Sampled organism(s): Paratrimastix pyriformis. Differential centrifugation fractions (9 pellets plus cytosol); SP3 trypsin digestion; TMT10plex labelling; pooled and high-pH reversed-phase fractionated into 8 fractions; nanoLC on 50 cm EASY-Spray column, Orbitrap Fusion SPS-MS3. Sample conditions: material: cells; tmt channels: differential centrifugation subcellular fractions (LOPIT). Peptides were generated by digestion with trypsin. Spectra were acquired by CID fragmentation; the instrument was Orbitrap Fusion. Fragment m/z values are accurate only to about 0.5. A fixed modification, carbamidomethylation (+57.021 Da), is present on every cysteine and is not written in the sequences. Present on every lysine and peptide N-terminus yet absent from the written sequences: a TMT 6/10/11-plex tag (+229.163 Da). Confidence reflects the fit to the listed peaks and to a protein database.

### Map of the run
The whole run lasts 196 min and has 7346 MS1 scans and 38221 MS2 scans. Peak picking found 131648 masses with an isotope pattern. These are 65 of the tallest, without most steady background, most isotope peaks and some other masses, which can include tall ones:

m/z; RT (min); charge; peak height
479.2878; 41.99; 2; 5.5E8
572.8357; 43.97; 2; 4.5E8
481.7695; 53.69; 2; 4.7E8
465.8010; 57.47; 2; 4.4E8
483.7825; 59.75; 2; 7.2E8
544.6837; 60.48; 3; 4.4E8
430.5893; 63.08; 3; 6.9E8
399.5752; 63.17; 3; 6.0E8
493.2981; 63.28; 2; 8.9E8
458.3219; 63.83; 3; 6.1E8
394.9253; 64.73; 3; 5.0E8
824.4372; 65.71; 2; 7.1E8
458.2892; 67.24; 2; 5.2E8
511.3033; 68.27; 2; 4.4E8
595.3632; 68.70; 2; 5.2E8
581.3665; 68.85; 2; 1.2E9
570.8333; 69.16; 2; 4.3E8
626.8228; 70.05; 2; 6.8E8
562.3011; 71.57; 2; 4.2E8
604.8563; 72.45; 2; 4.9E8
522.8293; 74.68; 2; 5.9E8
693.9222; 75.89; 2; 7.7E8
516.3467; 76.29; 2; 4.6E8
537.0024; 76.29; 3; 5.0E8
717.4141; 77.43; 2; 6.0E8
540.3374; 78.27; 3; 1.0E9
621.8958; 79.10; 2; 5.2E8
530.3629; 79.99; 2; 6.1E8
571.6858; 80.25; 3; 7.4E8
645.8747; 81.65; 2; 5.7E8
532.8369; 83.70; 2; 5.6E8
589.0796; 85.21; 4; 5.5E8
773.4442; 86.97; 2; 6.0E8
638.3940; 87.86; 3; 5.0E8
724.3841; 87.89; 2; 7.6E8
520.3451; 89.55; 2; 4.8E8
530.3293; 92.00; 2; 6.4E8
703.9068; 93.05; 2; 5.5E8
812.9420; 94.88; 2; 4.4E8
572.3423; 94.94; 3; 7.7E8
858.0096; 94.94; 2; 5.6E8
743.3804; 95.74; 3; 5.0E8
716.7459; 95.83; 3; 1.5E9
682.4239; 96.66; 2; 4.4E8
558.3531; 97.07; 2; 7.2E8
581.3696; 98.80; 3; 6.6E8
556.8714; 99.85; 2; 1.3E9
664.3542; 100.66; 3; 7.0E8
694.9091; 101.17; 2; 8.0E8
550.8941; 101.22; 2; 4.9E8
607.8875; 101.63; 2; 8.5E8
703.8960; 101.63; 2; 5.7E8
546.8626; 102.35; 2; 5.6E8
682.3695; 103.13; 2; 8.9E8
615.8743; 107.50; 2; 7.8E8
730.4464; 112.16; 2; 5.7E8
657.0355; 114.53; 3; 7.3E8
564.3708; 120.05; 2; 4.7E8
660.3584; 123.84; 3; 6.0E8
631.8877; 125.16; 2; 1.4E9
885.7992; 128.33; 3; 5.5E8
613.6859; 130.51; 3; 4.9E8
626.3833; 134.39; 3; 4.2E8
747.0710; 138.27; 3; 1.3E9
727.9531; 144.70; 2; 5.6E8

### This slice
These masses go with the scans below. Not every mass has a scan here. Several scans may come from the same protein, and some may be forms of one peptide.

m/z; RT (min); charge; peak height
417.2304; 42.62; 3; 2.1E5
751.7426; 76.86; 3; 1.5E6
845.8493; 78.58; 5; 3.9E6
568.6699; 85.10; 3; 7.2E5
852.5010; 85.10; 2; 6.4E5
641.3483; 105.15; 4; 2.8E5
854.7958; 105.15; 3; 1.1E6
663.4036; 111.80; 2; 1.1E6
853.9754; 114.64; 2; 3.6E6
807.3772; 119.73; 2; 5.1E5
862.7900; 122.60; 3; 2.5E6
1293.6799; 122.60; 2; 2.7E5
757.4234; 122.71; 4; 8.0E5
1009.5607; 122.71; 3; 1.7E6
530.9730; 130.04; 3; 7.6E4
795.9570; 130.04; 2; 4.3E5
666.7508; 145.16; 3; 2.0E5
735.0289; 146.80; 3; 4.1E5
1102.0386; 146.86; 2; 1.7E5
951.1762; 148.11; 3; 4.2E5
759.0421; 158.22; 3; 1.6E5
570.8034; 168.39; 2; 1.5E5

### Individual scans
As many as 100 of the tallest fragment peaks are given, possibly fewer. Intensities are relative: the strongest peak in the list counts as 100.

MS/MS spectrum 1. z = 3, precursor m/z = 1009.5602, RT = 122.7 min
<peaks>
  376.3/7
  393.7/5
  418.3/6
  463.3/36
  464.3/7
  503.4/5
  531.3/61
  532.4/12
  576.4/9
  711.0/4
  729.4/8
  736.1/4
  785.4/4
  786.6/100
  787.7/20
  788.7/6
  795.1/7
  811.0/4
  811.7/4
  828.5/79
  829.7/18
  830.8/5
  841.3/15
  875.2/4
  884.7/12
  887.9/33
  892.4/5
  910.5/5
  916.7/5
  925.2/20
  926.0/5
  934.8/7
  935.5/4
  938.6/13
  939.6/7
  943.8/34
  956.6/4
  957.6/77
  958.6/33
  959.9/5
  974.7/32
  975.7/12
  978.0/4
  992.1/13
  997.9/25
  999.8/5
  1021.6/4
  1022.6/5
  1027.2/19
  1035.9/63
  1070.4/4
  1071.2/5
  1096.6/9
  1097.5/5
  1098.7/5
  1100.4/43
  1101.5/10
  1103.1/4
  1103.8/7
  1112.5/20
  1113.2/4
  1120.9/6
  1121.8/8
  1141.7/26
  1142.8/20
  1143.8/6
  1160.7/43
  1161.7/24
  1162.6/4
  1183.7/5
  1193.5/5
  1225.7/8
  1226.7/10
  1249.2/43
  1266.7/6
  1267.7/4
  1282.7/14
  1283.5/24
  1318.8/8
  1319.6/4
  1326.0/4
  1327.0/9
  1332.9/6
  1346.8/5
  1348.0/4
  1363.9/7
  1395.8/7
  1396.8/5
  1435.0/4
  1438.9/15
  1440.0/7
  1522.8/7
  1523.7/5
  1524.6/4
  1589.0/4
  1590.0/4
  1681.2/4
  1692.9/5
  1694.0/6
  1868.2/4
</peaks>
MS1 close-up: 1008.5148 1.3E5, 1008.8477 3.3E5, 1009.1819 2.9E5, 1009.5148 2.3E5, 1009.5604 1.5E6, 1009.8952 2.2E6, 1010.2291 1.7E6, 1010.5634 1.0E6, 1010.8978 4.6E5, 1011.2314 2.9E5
Best candidate: STIPTVEPSPSINQSVGESTPLISK
Probability: 0.99
Also possible: none close
From: Hect e3 ubiquitin (PAPYR_3196, A0ABQ8UT78)
Fragment matches:
| m/z | ion |
|---|---|
| 376.3 | y1 |
| 418.3 | b2 |
| 463.3 | y2 |
| 464.3 | y2 M+1 |
| 503.4 | a3 |
| 531.3 | b3 |
| 532.4 | b3 M+1 |
| 576.4 | y3 |
| 711.0 | b12-H2O++ |
| 729.4 | b5 |
| 786.6 | y5 |
| 787.7 | y5 M+1 |
| 795.1 | y13++ |
| 828.5 | b6 |
| 829.7 | b6 M+1 |
| 841.3 | b14++ |
| 884.7 | b15++ |
| 925.2 | b16-H2O++ |
| 943.8 | y16++ |
| 956.6 | y7-H2O |
| 957.6 | b7 |
| 958.6 | b7 M+1 |
| 974.7 | y7 |
| 975.7 | y7 M+1 |
| 1027.2 | b18++ |
| 1035.9 | y18++ |
| 1100.4 | y19++ |
| 1103.8 | y8 |
| 1141.7 | b9 |
| 1142.8 | b9 M+1 |
| 1160.7 | y9 |
| 1161.7 | y9 M+1 |
| 1282.7 | b23++ |
| 1438.9 | b12 |
| 1440.0 | b12 M+1 |
| 1589.0 | y13 |
| 1590.0 | y13 M+1 |

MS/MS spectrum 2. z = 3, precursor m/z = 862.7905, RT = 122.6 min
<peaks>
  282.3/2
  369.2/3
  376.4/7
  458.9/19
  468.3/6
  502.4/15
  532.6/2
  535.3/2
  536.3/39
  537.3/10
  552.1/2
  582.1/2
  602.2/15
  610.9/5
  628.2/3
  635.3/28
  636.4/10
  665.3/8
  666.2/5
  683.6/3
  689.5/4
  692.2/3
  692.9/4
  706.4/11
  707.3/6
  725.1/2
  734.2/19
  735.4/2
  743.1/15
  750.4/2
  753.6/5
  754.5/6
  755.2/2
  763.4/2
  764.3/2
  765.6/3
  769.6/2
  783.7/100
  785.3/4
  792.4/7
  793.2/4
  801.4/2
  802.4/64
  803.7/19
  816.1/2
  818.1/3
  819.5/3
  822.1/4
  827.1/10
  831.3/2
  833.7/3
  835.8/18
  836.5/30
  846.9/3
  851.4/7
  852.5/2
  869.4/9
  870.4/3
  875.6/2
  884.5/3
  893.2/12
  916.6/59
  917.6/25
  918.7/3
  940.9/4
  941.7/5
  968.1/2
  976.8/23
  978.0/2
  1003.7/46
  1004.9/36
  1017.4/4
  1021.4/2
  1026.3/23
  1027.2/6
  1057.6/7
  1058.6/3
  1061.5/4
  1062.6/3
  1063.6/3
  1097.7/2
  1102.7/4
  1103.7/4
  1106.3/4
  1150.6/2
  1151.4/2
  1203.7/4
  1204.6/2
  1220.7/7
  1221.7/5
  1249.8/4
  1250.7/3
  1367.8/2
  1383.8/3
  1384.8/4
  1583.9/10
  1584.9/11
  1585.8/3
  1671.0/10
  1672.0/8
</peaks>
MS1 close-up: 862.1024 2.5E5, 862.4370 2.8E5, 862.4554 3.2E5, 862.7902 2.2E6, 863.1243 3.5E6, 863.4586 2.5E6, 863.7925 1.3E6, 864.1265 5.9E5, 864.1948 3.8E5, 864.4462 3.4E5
Best candidate: SEQDIPGTYYTVSPLAVCK
Probability: 0.99
Also possible: none close
From: Phosphatidylserine decarboxylase (PAPYR_10208, A0ABQ8U6L2)
Fragment matches:
| m/z | ion |
|---|---|
| 376.4 | y1 |
| 458.9 | y6++ |
| 502.4 | y7++ |
| 536.3 | y2 |
| 537.3 | y2 M+1 |
| 602.2 | y9++ or b9-H2O++ |
| 610.9 | b9++ |
| 635.3 | y3 |
| 636.4 | y3 M+1 |
| 706.4 | y4 |
| 707.3 | y4 M+1 |
| 734.2 | b11-H2O++ |
| 743.1 | b11++ |
| 765.6 | y11++ |
| 783.7 | b12-H2O++ |
| 785.3 | b5-NH3 |
| 792.4 | b12++ |
| 802.4 | b5 |
| 819.5 | y5 |
| 827.1 | b13-H2O++ |
| 835.8 | b13++ or y13-H2O++ |
| 893.2 | y14++ |
| 916.6 | y6 |
| 917.6 | y6 M+1 |
| 976.8 | b16++ |
| 1003.7 | y7 |
| 1004.9 | y7 M+1 |
| 1026.3 | b17++ |
| 1057.6 | b8 |
| 1058.6 | b8 M+1 |
| 1102.7 | y8 |
| 1203.7 | y9 |
| 1204.6 | y9 M+1 |
| 1220.7 | b9 |
| 1221.7 | b9 M+1 |
| 1383.8 | b10 |
| 1583.9 | b12 |
| 1584.9 | b12 M+1 |
| 1671.0 | b13 or y13-NH3 |

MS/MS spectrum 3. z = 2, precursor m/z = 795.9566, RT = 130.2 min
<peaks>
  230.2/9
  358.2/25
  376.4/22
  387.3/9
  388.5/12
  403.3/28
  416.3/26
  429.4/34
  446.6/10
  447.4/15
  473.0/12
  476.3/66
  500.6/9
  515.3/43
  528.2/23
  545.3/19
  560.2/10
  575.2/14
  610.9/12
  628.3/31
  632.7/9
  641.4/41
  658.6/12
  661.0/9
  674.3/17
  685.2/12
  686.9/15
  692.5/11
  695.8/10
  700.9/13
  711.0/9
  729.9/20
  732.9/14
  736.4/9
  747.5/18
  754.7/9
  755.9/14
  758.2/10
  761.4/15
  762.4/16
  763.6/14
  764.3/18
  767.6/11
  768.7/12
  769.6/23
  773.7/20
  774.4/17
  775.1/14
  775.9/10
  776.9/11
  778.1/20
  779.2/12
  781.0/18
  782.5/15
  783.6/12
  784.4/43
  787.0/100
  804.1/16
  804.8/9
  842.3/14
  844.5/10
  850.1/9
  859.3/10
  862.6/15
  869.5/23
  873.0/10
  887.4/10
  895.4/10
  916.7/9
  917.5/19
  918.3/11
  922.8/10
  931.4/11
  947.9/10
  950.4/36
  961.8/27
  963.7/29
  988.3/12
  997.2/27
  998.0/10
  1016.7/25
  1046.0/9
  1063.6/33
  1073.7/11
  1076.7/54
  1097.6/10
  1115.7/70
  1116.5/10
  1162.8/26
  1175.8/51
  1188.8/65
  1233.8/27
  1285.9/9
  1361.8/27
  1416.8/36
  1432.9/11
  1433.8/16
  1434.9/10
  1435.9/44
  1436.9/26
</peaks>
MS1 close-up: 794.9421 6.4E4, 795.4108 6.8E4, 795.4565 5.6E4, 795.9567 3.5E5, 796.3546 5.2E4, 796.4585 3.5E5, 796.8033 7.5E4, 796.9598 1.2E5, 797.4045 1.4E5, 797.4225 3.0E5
Best candidate: WVITASLDSTLR
Probability: 0.99
Also possible: none close
From: U3 small nucleolar RNA-associated protein 21 (PAPYR_10225, A0ABQ8U6E8)
Fragment matches:
| m/z | ion |
|---|---|
| 416.3 | b1 |
| 476.3 | y4 |
| 515.3 | b2 |
| 628.3 | b3 |
| 782.5 | b5-H2O |
| 787.0 | precursor-H2O++ |
| 862.6 | y8 |
| 869.5 | b6-H2O |
| 887.4 | b6 |
| 963.7 | y9 |
| 1076.7 | y10 |
| 1097.6 | b8-H2O |
| 1115.7 | b8 |
| 1116.5 | b8 M+1 |
| 1175.8 | y11 |
| 1416.8 | b11 |

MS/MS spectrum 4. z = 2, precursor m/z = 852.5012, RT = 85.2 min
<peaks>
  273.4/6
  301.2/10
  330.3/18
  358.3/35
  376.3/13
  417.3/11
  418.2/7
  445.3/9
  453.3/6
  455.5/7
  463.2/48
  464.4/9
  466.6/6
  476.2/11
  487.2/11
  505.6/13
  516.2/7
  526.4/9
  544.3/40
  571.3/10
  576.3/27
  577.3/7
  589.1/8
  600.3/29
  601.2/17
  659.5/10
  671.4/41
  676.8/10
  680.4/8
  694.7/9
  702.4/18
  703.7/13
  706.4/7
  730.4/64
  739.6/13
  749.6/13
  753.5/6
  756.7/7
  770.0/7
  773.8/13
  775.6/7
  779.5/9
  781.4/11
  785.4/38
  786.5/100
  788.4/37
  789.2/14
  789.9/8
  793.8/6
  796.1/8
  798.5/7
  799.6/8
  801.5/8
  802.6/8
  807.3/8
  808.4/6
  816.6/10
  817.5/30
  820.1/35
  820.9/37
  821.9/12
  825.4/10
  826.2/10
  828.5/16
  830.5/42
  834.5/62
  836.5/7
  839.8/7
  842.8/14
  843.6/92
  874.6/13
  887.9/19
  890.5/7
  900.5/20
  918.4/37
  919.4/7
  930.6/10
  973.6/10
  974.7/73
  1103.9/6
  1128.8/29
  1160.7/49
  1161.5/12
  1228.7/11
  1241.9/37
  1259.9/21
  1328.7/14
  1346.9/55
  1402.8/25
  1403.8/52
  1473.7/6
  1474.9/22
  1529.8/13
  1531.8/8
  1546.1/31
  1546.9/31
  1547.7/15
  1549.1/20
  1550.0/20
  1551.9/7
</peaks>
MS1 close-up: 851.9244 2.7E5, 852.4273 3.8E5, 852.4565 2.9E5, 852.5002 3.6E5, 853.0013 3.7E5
Against scan 1, this peptide measures about 1322.67 Da lighter. The peaks in common include scan 1's y1, y2, y3, y5, y7 and y9.
Best candidate: QSVGESTPLISK
Probability: 0.99
Also possible: none close
From: Hect e3 ubiquitin (PAPYR_3196, A0ABQ8UT78)
Fragment matches:
| m/z | ion |
|---|---|
| 330.3 | a1 |
| 358.3 | b1 |
| 376.3 | y1 |
| 417.3 | a2 |
| 445.3 | b2 |
| 463.2 | y2 |
| 464.4 | y2 M+1 |
| 516.2 | a3 |
| 526.4 | b3-H2O |
| 544.3 | b3 |
| 576.3 | y3 |
| 577.3 | y3 M+1 |
| 702.4 | a5 |
| 730.4 | b5 |
| 786.5 | y5 |
| 799.6 | b6-H2O |
| 817.5 | b6 |
| 843.6 | precursor-H2O++ |
| 890.5 | a7 |
| 900.5 | b7-H2O |
| 918.4 | b7 |
| 919.4 | b7 M+1 |
| 974.7 | y7 |
| 1128.8 | b9 |
| 1160.7 | y9 |
| 1241.9 | b10 |
| 1259.9 | y10 |
| 1328.7 | b11 |
| 1346.9 | y11 |

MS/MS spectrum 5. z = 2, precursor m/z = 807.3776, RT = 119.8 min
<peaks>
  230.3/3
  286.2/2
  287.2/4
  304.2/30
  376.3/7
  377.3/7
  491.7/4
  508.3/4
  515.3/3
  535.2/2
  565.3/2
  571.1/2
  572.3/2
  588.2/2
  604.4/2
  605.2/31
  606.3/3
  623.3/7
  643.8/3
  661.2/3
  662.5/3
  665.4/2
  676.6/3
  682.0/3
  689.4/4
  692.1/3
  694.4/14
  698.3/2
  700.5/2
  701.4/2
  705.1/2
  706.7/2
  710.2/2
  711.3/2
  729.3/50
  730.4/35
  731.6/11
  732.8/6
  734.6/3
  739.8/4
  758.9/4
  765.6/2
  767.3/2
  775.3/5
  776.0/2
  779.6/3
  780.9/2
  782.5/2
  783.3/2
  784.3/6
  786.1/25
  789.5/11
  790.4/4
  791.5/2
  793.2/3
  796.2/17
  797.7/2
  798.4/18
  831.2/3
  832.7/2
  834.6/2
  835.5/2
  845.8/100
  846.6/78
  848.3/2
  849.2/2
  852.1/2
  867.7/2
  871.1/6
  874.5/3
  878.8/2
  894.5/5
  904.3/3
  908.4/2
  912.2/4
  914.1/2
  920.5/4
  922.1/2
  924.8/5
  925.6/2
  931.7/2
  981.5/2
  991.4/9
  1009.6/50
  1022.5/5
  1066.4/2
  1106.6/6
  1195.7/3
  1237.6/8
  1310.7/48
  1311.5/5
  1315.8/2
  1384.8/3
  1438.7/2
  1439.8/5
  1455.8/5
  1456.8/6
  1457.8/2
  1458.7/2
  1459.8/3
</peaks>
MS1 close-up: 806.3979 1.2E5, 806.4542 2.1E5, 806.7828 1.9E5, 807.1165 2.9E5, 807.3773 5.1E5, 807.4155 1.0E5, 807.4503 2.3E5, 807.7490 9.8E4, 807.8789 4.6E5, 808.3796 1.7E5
Best candidate: FMGELSDWDER
Probability: 0.99
Also possible: none close
From: Hect e3 ubiquitin (PAPYR_3196, A0ABQ8UT78)
Fragment matches:
| m/z | ion |
|---|---|
| 286.2 | y2-H2O |
| 287.2 | y2-NH3 |
| 304.2 | y2 |
| 377.3 | b1 |
| 508.3 | b2 |
| 565.3 | b3 |
| 605.2 | y4 |
| 606.3 | y4 M+1 |
| 694.4 | b4 |
| 789.5 | b5-H2O |
| 798.4 | precursor-H2O++ |
| 894.5 | b6 |
| 920.5 | y7 |
| 991.4 | b7-H2O |
| 1009.6 | b7 |
| 1106.6 | y9 |
| 1195.7 | b8 |
| 1237.6 | y10 |
| 1310.7 | b9 |
| 1439.8 | b10 |

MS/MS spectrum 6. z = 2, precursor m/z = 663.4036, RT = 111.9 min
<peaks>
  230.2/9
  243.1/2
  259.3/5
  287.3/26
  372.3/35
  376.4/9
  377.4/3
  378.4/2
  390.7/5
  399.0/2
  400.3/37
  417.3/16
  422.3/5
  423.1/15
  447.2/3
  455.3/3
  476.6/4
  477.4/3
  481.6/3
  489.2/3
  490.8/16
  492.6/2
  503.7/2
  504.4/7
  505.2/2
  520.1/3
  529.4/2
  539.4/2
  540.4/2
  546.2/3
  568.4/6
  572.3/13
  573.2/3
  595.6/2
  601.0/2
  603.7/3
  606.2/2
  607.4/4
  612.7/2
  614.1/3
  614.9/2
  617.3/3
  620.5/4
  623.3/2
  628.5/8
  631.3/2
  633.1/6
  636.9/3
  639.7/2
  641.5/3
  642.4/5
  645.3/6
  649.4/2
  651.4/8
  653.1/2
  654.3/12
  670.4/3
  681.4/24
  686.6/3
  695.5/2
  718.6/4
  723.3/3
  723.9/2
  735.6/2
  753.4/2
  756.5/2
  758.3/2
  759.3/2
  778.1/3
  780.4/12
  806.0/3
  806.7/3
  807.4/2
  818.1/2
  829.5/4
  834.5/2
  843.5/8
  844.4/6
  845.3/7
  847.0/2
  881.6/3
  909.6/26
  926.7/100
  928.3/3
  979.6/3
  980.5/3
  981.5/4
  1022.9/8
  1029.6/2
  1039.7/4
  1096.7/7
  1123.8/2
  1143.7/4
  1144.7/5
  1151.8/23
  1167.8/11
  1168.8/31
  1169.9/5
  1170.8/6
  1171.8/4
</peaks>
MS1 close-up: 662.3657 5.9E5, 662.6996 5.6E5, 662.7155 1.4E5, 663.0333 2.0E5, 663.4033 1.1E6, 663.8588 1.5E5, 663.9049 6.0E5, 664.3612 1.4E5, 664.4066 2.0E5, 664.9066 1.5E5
Best candidate: GIPAIVELER
Probability: 0.99
Also possible: none close
From: Uncharacterized protein (PAPYR_4978, A0ABQ8UIW8)
Fragment matches:
| m/z | ion |
|---|---|
| 259.3 | a1 |
| 287.3 | b1 |
| 372.3 | a2 |
| 400.3 | b2 |
| 417.3 | y3 |
| 546.2 | y4 |
| 568.4 | b4 |
| 628.5 | y5-NH3 |
| 645.3 | y5 |
| 654.3 | precursor-H2O++ |
| 681.4 | b5 |
| 780.4 | b6 |
| 829.5 | y7 |
| 909.6 | b7 |
| 926.7 | y8 |
| 1022.9 | b8 |
| 1039.7 | y9 |
| 1151.8 | b9 |

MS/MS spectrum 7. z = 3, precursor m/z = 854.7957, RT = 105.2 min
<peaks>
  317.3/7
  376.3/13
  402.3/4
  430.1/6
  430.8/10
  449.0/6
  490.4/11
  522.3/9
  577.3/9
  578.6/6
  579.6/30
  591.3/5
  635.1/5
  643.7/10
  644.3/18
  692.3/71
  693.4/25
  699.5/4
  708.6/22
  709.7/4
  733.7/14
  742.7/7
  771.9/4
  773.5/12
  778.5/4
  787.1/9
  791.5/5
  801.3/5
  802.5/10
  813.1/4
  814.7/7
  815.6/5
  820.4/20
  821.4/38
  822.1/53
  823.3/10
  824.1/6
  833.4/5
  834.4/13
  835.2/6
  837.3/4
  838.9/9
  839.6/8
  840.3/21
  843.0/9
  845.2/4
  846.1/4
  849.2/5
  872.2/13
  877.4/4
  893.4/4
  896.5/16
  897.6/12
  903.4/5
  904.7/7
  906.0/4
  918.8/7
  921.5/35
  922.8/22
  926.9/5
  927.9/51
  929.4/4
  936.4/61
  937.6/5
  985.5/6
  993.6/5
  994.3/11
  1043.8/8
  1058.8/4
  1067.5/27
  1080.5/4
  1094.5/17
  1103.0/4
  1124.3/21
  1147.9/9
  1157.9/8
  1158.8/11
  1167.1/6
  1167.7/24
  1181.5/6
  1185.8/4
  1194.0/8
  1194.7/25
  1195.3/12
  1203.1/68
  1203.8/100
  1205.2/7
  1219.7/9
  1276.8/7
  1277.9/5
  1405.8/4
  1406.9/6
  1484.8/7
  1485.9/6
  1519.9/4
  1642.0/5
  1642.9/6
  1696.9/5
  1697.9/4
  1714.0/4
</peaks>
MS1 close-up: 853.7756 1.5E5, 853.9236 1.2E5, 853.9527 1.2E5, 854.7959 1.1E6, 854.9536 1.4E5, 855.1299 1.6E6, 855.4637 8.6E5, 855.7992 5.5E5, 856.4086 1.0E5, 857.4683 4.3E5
Best candidate: SIFDQTPEEENFYKK
Probability: 0.99
Also possible: none close
From: Uncharacterized protein (PAPYR_4978, A0ABQ8UIW8)
Fragment matches:
| m/z | ion |
|---|---|
| 317.3 | b1 |
| 376.3 | y1 |
| 402.3 | a2 |
| 449.0 | y3++ |
| 522.3 | y4++ |
| 577.3 | b3 |
| 579.6 | y5++ |
| 692.3 | b4 |
| 693.4 | b4 M+1 |
| 708.6 | y7++ |
| 733.7 | y2 |
| 802.5 | b5-H2O |
| 820.4 | b5 |
| 821.4 | y9++ |
| 872.2 | y10++ |
| 896.5 | y3 |
| 903.4 | b6-H2O |
| 921.5 | b6 |
| 936.4 | y11++ |
| 993.6 | y12++ |
| 1043.8 | y4 |
| 1067.5 | y13++ |
| 1094.5 | b14++ |
| 1157.9 | y5 |
| 1276.8 | b9 |
| 1277.9 | b9 M+1 |
| 1405.8 | b10 |
| 1519.9 | b11 |
| 1642.0 | y9 |

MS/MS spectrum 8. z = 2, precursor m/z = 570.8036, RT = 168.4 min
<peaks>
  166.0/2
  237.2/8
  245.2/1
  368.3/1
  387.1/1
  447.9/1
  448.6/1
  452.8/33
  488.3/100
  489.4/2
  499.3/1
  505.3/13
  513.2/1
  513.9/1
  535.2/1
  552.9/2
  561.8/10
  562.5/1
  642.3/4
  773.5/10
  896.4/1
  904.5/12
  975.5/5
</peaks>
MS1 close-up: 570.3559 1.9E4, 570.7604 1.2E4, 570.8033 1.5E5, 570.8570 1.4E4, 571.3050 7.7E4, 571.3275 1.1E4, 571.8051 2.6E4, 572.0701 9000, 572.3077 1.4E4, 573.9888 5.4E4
Best candidate: VDVVMMAF
Probability: 0.99
Also possible: none close
From: U3 small nucleolar RNA-associated protein 21 (PAPYR_10225, A0ABQ8U6E8)
Fragment matches:
| m/z | ion |
|---|---|
| 166.0 | y1 |
| 237.2 | y2 |
| 561.8 | precursor-H2O++ |
| 642.3 | b4 |
| 773.5 | b5 |
| 904.5 | b6 |
| 975.5 | b7 |

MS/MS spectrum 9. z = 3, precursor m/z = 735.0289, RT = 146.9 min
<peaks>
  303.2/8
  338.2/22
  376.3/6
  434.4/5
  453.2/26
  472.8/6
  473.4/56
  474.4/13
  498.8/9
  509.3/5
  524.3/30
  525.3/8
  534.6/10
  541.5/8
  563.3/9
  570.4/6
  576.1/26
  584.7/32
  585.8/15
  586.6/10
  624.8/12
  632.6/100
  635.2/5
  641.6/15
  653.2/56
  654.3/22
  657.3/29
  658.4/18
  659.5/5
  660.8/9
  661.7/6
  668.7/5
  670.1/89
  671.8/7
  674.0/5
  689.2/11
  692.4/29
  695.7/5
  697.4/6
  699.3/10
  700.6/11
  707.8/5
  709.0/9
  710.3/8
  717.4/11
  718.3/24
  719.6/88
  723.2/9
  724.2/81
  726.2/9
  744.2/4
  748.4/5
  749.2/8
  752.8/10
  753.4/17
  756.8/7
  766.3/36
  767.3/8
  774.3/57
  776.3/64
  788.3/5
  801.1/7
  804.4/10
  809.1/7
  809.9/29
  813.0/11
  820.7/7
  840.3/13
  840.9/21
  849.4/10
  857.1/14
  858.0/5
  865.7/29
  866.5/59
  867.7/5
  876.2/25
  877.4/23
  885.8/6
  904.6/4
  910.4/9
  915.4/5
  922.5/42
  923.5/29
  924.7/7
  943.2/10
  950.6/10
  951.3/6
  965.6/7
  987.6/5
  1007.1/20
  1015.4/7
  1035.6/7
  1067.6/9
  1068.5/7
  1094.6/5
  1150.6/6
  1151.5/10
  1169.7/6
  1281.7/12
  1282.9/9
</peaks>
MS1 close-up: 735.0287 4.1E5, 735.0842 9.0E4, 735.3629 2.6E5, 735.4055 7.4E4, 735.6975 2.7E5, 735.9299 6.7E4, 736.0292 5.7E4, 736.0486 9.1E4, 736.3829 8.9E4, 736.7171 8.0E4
Best candidate: GTCWDFATIGVLEADYR
Probability: 0.90
Also possible: none close
From: Hect e3 ubiquitin (PAPYR_3196, A0ABQ8UT78)
Fragment matches:
| m/z | ion |
|---|---|
| 338.2 | y2 |
| 453.2 | y3 |
| 524.3 | y4 |
| 525.3 | y4 M+1 |
| 584.7 | b8++ |
| 632.6 | b9-H2O++ |
| 641.6 | b9++ |
| 653.2 | y5 |
| 654.3 | y5 M+1 |
| 670.1 | b10++ |
| 719.6 | b11++ |
| 748.4 | y6-H2O |
| 766.3 | y6 |
| 767.3 | y6 M+1 |
| 776.3 | b12++ |
| 840.9 | b13++ |
| 849.4 | b5 |
| 865.7 | y7 |
| 876.2 | b14++ |
| 922.5 | y8 |
| 923.5 | y8 M+1 |
| 1035.6 | y9 |
| 1067.6 | b7 |
| 1068.5 | b7 M+1 |
| 1281.7 | b9 |
| 1282.9 | b9 M+1 |

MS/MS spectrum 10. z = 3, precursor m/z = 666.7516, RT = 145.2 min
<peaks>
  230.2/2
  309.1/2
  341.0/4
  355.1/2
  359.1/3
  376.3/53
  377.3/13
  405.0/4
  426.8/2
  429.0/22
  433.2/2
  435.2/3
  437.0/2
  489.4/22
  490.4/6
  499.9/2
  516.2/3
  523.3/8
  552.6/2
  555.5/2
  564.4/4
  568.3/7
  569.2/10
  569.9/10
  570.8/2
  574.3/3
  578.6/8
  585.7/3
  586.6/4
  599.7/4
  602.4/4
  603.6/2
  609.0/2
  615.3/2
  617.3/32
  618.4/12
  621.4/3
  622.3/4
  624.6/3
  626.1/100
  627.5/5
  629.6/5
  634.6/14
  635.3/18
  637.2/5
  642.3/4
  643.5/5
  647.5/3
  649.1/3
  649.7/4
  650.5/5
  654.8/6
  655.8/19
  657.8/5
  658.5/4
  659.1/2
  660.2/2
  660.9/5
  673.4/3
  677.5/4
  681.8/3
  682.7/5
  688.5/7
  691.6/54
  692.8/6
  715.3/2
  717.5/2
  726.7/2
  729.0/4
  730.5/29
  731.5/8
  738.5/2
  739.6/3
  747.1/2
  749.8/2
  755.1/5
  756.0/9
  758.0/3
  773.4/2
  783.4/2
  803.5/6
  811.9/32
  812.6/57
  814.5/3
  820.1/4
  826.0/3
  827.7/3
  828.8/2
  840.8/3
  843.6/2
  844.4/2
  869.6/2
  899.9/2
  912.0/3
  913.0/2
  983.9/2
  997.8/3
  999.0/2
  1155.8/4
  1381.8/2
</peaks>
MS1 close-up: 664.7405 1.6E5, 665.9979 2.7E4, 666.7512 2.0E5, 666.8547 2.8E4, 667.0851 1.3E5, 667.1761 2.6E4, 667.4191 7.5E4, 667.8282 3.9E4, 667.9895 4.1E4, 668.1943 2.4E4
Best candidate: IGNQLLEGTLIQLK
Probability: 0.95
Also possible: none close
From: Uncharacterized protein (PAPYR_6536, A0ABQ8UF25)
Fragment matches:
| m/z | ion |
|---|---|
| 376.3 | y1 |
| 377.3 | y1 M+1 |
| 489.4 | y2 |
| 490.4 | y2 M+1 |
| 569.2 | b9-H2O++ |
| 578.6 | b9++ |
| 617.3 | y3 |
| 618.4 | y3 M+1 |
| 626.1 | b10-H2O++ |
| 635.3 | b10++ |
| 642.3 | b4 |
| 691.6 | b11++ |
| 730.5 | y4 |
| 731.5 | y4 M+1 |
| 811.9 | b13++ |
| 843.6 | y5 |
| 1381.8 | b11 |

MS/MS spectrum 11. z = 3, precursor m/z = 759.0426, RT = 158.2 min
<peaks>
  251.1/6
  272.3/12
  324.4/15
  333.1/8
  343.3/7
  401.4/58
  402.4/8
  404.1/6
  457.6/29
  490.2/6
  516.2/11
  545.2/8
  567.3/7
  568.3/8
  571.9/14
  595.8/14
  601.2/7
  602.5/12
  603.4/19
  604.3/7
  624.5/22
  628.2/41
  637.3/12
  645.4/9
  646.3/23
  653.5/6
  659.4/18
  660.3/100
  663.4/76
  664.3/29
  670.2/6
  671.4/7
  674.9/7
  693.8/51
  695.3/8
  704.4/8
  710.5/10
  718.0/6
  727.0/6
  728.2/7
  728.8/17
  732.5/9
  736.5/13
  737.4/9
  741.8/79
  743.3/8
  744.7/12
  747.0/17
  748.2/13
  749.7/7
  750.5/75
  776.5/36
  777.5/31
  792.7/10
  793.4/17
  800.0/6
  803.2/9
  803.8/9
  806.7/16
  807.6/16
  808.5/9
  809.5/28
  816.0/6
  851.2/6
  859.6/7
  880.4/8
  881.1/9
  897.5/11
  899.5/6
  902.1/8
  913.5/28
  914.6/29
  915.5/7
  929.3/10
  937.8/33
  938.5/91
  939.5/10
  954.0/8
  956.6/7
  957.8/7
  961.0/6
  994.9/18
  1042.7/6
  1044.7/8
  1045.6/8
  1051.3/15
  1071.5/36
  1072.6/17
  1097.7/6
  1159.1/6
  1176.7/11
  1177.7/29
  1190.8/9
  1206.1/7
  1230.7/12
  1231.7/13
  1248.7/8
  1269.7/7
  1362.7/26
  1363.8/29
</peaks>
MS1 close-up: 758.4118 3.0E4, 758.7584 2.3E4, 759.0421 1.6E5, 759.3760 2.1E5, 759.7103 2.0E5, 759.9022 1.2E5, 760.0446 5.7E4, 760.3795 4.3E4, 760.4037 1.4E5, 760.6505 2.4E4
Best candidate: DSLTYFDCMHIFDILR
Probability: 0.99
Also possible: none close
From: CDK5 regulatory subunit-associated protein 3 (PAPYR_170, A0ABQ8UWW2)
Fragment matches:
| m/z | ion |
|---|---|
| 401.4 | y3 |
| 402.4 | y3 M+1 |
| 404.1 | a2 |
| 516.2 | y4 |
| 545.2 | b3 |
| 645.4 | y5-H2O |
| 646.3 | b4 |
| 660.3 | y10++ |
| 663.4 | y5 |
| 664.3 | y5 M+1 |
| 750.5 | b10++ |
| 776.5 | y6 |
| 809.5 | b5 |
| 880.4 | b12++ |
| 913.5 | y7 |
| 937.8 | b13++ |
| 956.6 | b6 |
| 1051.3 | b15++ |
| 1071.5 | b7 |
| 1072.6 | b7 M+1 |

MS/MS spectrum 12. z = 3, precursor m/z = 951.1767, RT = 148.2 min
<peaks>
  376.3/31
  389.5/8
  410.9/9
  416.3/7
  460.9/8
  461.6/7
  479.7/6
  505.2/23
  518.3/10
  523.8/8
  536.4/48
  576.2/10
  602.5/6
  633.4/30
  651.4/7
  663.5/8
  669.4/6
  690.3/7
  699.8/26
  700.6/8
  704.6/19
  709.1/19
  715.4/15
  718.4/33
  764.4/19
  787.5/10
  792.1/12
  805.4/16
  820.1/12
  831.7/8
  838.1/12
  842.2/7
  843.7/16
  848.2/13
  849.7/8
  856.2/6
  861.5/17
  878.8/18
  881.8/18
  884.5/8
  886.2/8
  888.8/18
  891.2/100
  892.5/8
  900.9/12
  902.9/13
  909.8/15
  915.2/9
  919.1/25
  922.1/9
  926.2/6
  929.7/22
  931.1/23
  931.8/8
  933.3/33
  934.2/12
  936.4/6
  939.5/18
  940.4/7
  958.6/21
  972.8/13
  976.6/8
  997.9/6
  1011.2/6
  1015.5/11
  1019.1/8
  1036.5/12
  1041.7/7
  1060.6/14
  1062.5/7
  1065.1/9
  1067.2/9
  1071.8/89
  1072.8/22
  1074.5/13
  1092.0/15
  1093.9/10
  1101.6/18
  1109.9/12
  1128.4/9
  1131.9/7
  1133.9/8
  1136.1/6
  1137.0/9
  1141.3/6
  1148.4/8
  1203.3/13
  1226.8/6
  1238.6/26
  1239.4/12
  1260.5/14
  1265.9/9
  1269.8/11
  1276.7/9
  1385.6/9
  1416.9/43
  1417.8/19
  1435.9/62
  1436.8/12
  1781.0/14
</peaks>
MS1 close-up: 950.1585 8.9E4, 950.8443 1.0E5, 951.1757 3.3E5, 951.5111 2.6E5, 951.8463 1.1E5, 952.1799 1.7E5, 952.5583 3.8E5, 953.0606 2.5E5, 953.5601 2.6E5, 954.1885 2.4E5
Best candidate: LSTAIDQLPTFPEFEQTAQEK
Probability: 0.99
Also possible: none close
From: CDK5 regulatory subunit-associated protein 3 (PAPYR_170, A0ABQ8UWW2)
Fragment matches:
| m/z | ion |
|---|---|
| 376.3 | y1 |
| 505.2 | y2 |
| 536.4 | b8++ |
| 602.5 | b4 |
| 633.4 | y3 |
| 704.6 | y4 |
| 709.1 | b11++ |
| 715.4 | b5 |
| 718.4 | y10++ |
| 787.5 | y5-H2O |
| 792.1 | y11++ |
| 805.4 | y5 |
| 891.2 | y13++ |
| 933.3 | y6 |
| 934.2 | y6 M+1 |
| 958.6 | b7 |
| 1062.5 | y7 |
| 1071.8 | b8 |
| 1072.8 | b8 M+1 |
| 1074.5 | b17++ |
| 1238.6 | b20++ |
| 1269.8 | b10 |
| 1416.9 | b11 |
| 1417.8 | b11 M+1 |
| 1435.9 | y10 |
| 1436.8 | y10 M+1 |
| 1781.0 | y13 |

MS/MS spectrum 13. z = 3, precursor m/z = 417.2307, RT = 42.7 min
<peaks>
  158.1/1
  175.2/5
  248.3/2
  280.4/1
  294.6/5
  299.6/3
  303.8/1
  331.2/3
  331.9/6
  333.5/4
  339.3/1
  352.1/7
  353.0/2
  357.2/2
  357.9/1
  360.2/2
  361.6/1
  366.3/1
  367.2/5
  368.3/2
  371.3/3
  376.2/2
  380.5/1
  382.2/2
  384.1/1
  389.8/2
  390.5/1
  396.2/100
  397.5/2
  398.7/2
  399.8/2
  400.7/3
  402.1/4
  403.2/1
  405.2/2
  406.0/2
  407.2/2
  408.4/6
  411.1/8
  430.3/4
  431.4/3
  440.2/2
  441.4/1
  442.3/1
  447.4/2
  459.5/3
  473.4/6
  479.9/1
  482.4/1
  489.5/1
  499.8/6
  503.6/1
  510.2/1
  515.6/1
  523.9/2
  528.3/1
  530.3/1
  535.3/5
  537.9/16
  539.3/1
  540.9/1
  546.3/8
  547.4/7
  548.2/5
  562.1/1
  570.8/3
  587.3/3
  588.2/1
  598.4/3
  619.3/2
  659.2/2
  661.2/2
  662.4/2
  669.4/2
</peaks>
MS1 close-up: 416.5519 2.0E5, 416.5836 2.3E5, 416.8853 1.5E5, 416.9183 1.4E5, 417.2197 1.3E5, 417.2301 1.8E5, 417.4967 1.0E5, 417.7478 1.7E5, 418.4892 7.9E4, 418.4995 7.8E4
Best candidate: SACRRGGTR
Probability: 0.45
Also possible: none close
From: PB1 domain-containing protein (PAPYR_6395, A0ABQ8UJW7), if the peptide is right
Fragment matches:
| m/z | ion |
|---|---|
| 175.2 | y1 |
| 411.1 | precursor-H2O+++ |
| 537.9 | b8++ |
| 546.3 | y5 |

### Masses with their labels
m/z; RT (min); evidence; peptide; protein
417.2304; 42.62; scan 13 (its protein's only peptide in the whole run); SACRRGGTR (only a guess); PB1 domain-containing protein (A0ABQ8UJW7), if the peptide is right (rests on one peptide)
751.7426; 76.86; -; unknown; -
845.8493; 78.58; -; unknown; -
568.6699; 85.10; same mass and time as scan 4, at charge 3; QSVGESTPLISK; Hect e3 ubiquitin (A0ABQ8UT78)
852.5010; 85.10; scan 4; QSVGESTPLISK; Hect e3 ubiquitin (A0ABQ8UT78)
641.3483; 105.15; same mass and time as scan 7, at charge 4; SIFDQTPEEENFYKK; Uncharacterized protein (A0ABQ8UIW8)
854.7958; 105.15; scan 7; SIFDQTPEEENFYKK; Uncharacterized protein (A0ABQ8UIW8)
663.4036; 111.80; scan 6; GIPAIVELER; Uncharacterized protein (A0ABQ8UIW8)
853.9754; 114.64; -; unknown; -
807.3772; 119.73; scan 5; FMGELSDWDER; Hect e3 ubiquitin (A0ABQ8UT78)
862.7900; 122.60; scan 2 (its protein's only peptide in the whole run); SEQDIPGTYYTVSPLAVCK; Phosphatidylserine decarboxylase (A0ABQ8U6L2) (rests on one peptide)
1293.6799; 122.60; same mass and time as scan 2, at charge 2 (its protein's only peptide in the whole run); SEQDIPGTYYTVSPLAVCK; Phosphatidylserine decarboxylase (A0ABQ8U6L2) (rests on one peptide)
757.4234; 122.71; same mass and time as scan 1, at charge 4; STIPTVEPSPSINQSVGESTPLISK; Hect e3 ubiquitin (A0ABQ8UT78)
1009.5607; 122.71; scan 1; STIPTVEPSPSINQSVGESTPLISK; Hect e3 ubiquitin (A0ABQ8UT78)
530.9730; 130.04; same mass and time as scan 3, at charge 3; WVITASLDSTLR; U3 small nucleolar RNA-associated protein 21 (A0ABQ8U6E8)
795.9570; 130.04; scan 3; WVITASLDSTLR; U3 small nucleolar RNA-associated protein 21 (A0ABQ8U6E8)
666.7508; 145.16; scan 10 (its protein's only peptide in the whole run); IGNQLLEGTLIQLK; Uncharacterized protein (A0ABQ8UF25) (rests on one peptide)
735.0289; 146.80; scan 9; GTCWDFATIGVLEADYR; Hect e3 ubiquitin (A0ABQ8UT78)
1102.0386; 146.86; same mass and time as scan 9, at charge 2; GTCWDFATIGVLEADYR; Hect e3 ubiquitin (A0ABQ8UT78)
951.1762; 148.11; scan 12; LSTAIDQLPTFPEFEQTAQEK; CDK5 regulatory subunit-associated protein 3 (A0ABQ8UWW2)
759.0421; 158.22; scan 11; DSLTYFDCMHIFDILR; CDK5 regulatory subunit-associated protein 3 (A0ABQ8UWW2)
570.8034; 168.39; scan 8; VDVVMMAF; U3 small nucleolar RNA-associated protein 21 (A0ABQ8U6E8)

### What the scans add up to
- Scans 1, 4, 5 and 9: 4 peptides of Hect e3 ubiquitin (PAPYR_3196, A0ABQ8UT78). These scans cover residues 11-35, 109-125 and 399-409 of its 632 residues.
- Scans 3 and 8: 2 peptides of U3 small nucleolar RNA-associated protein 21 (PAPYR_10225, A0ABQ8U6E8). These scans cover residues 842-849 and 1244-1255 of its 1591 residues.
- Scans 6 and 7: 2 peptides of Uncharacterized protein (PAPYR_4978, A0ABQ8UIW8). These scans cover residues 128-142 and 197-206 of its 224 residues.
- Scans 11 and 12: 2 peptides of CDK5 regulatory subunit-associated protein 3 (PAPYR_170, A0ABQ8UWW2). These scans cover residues 58-94 of its 568 residues.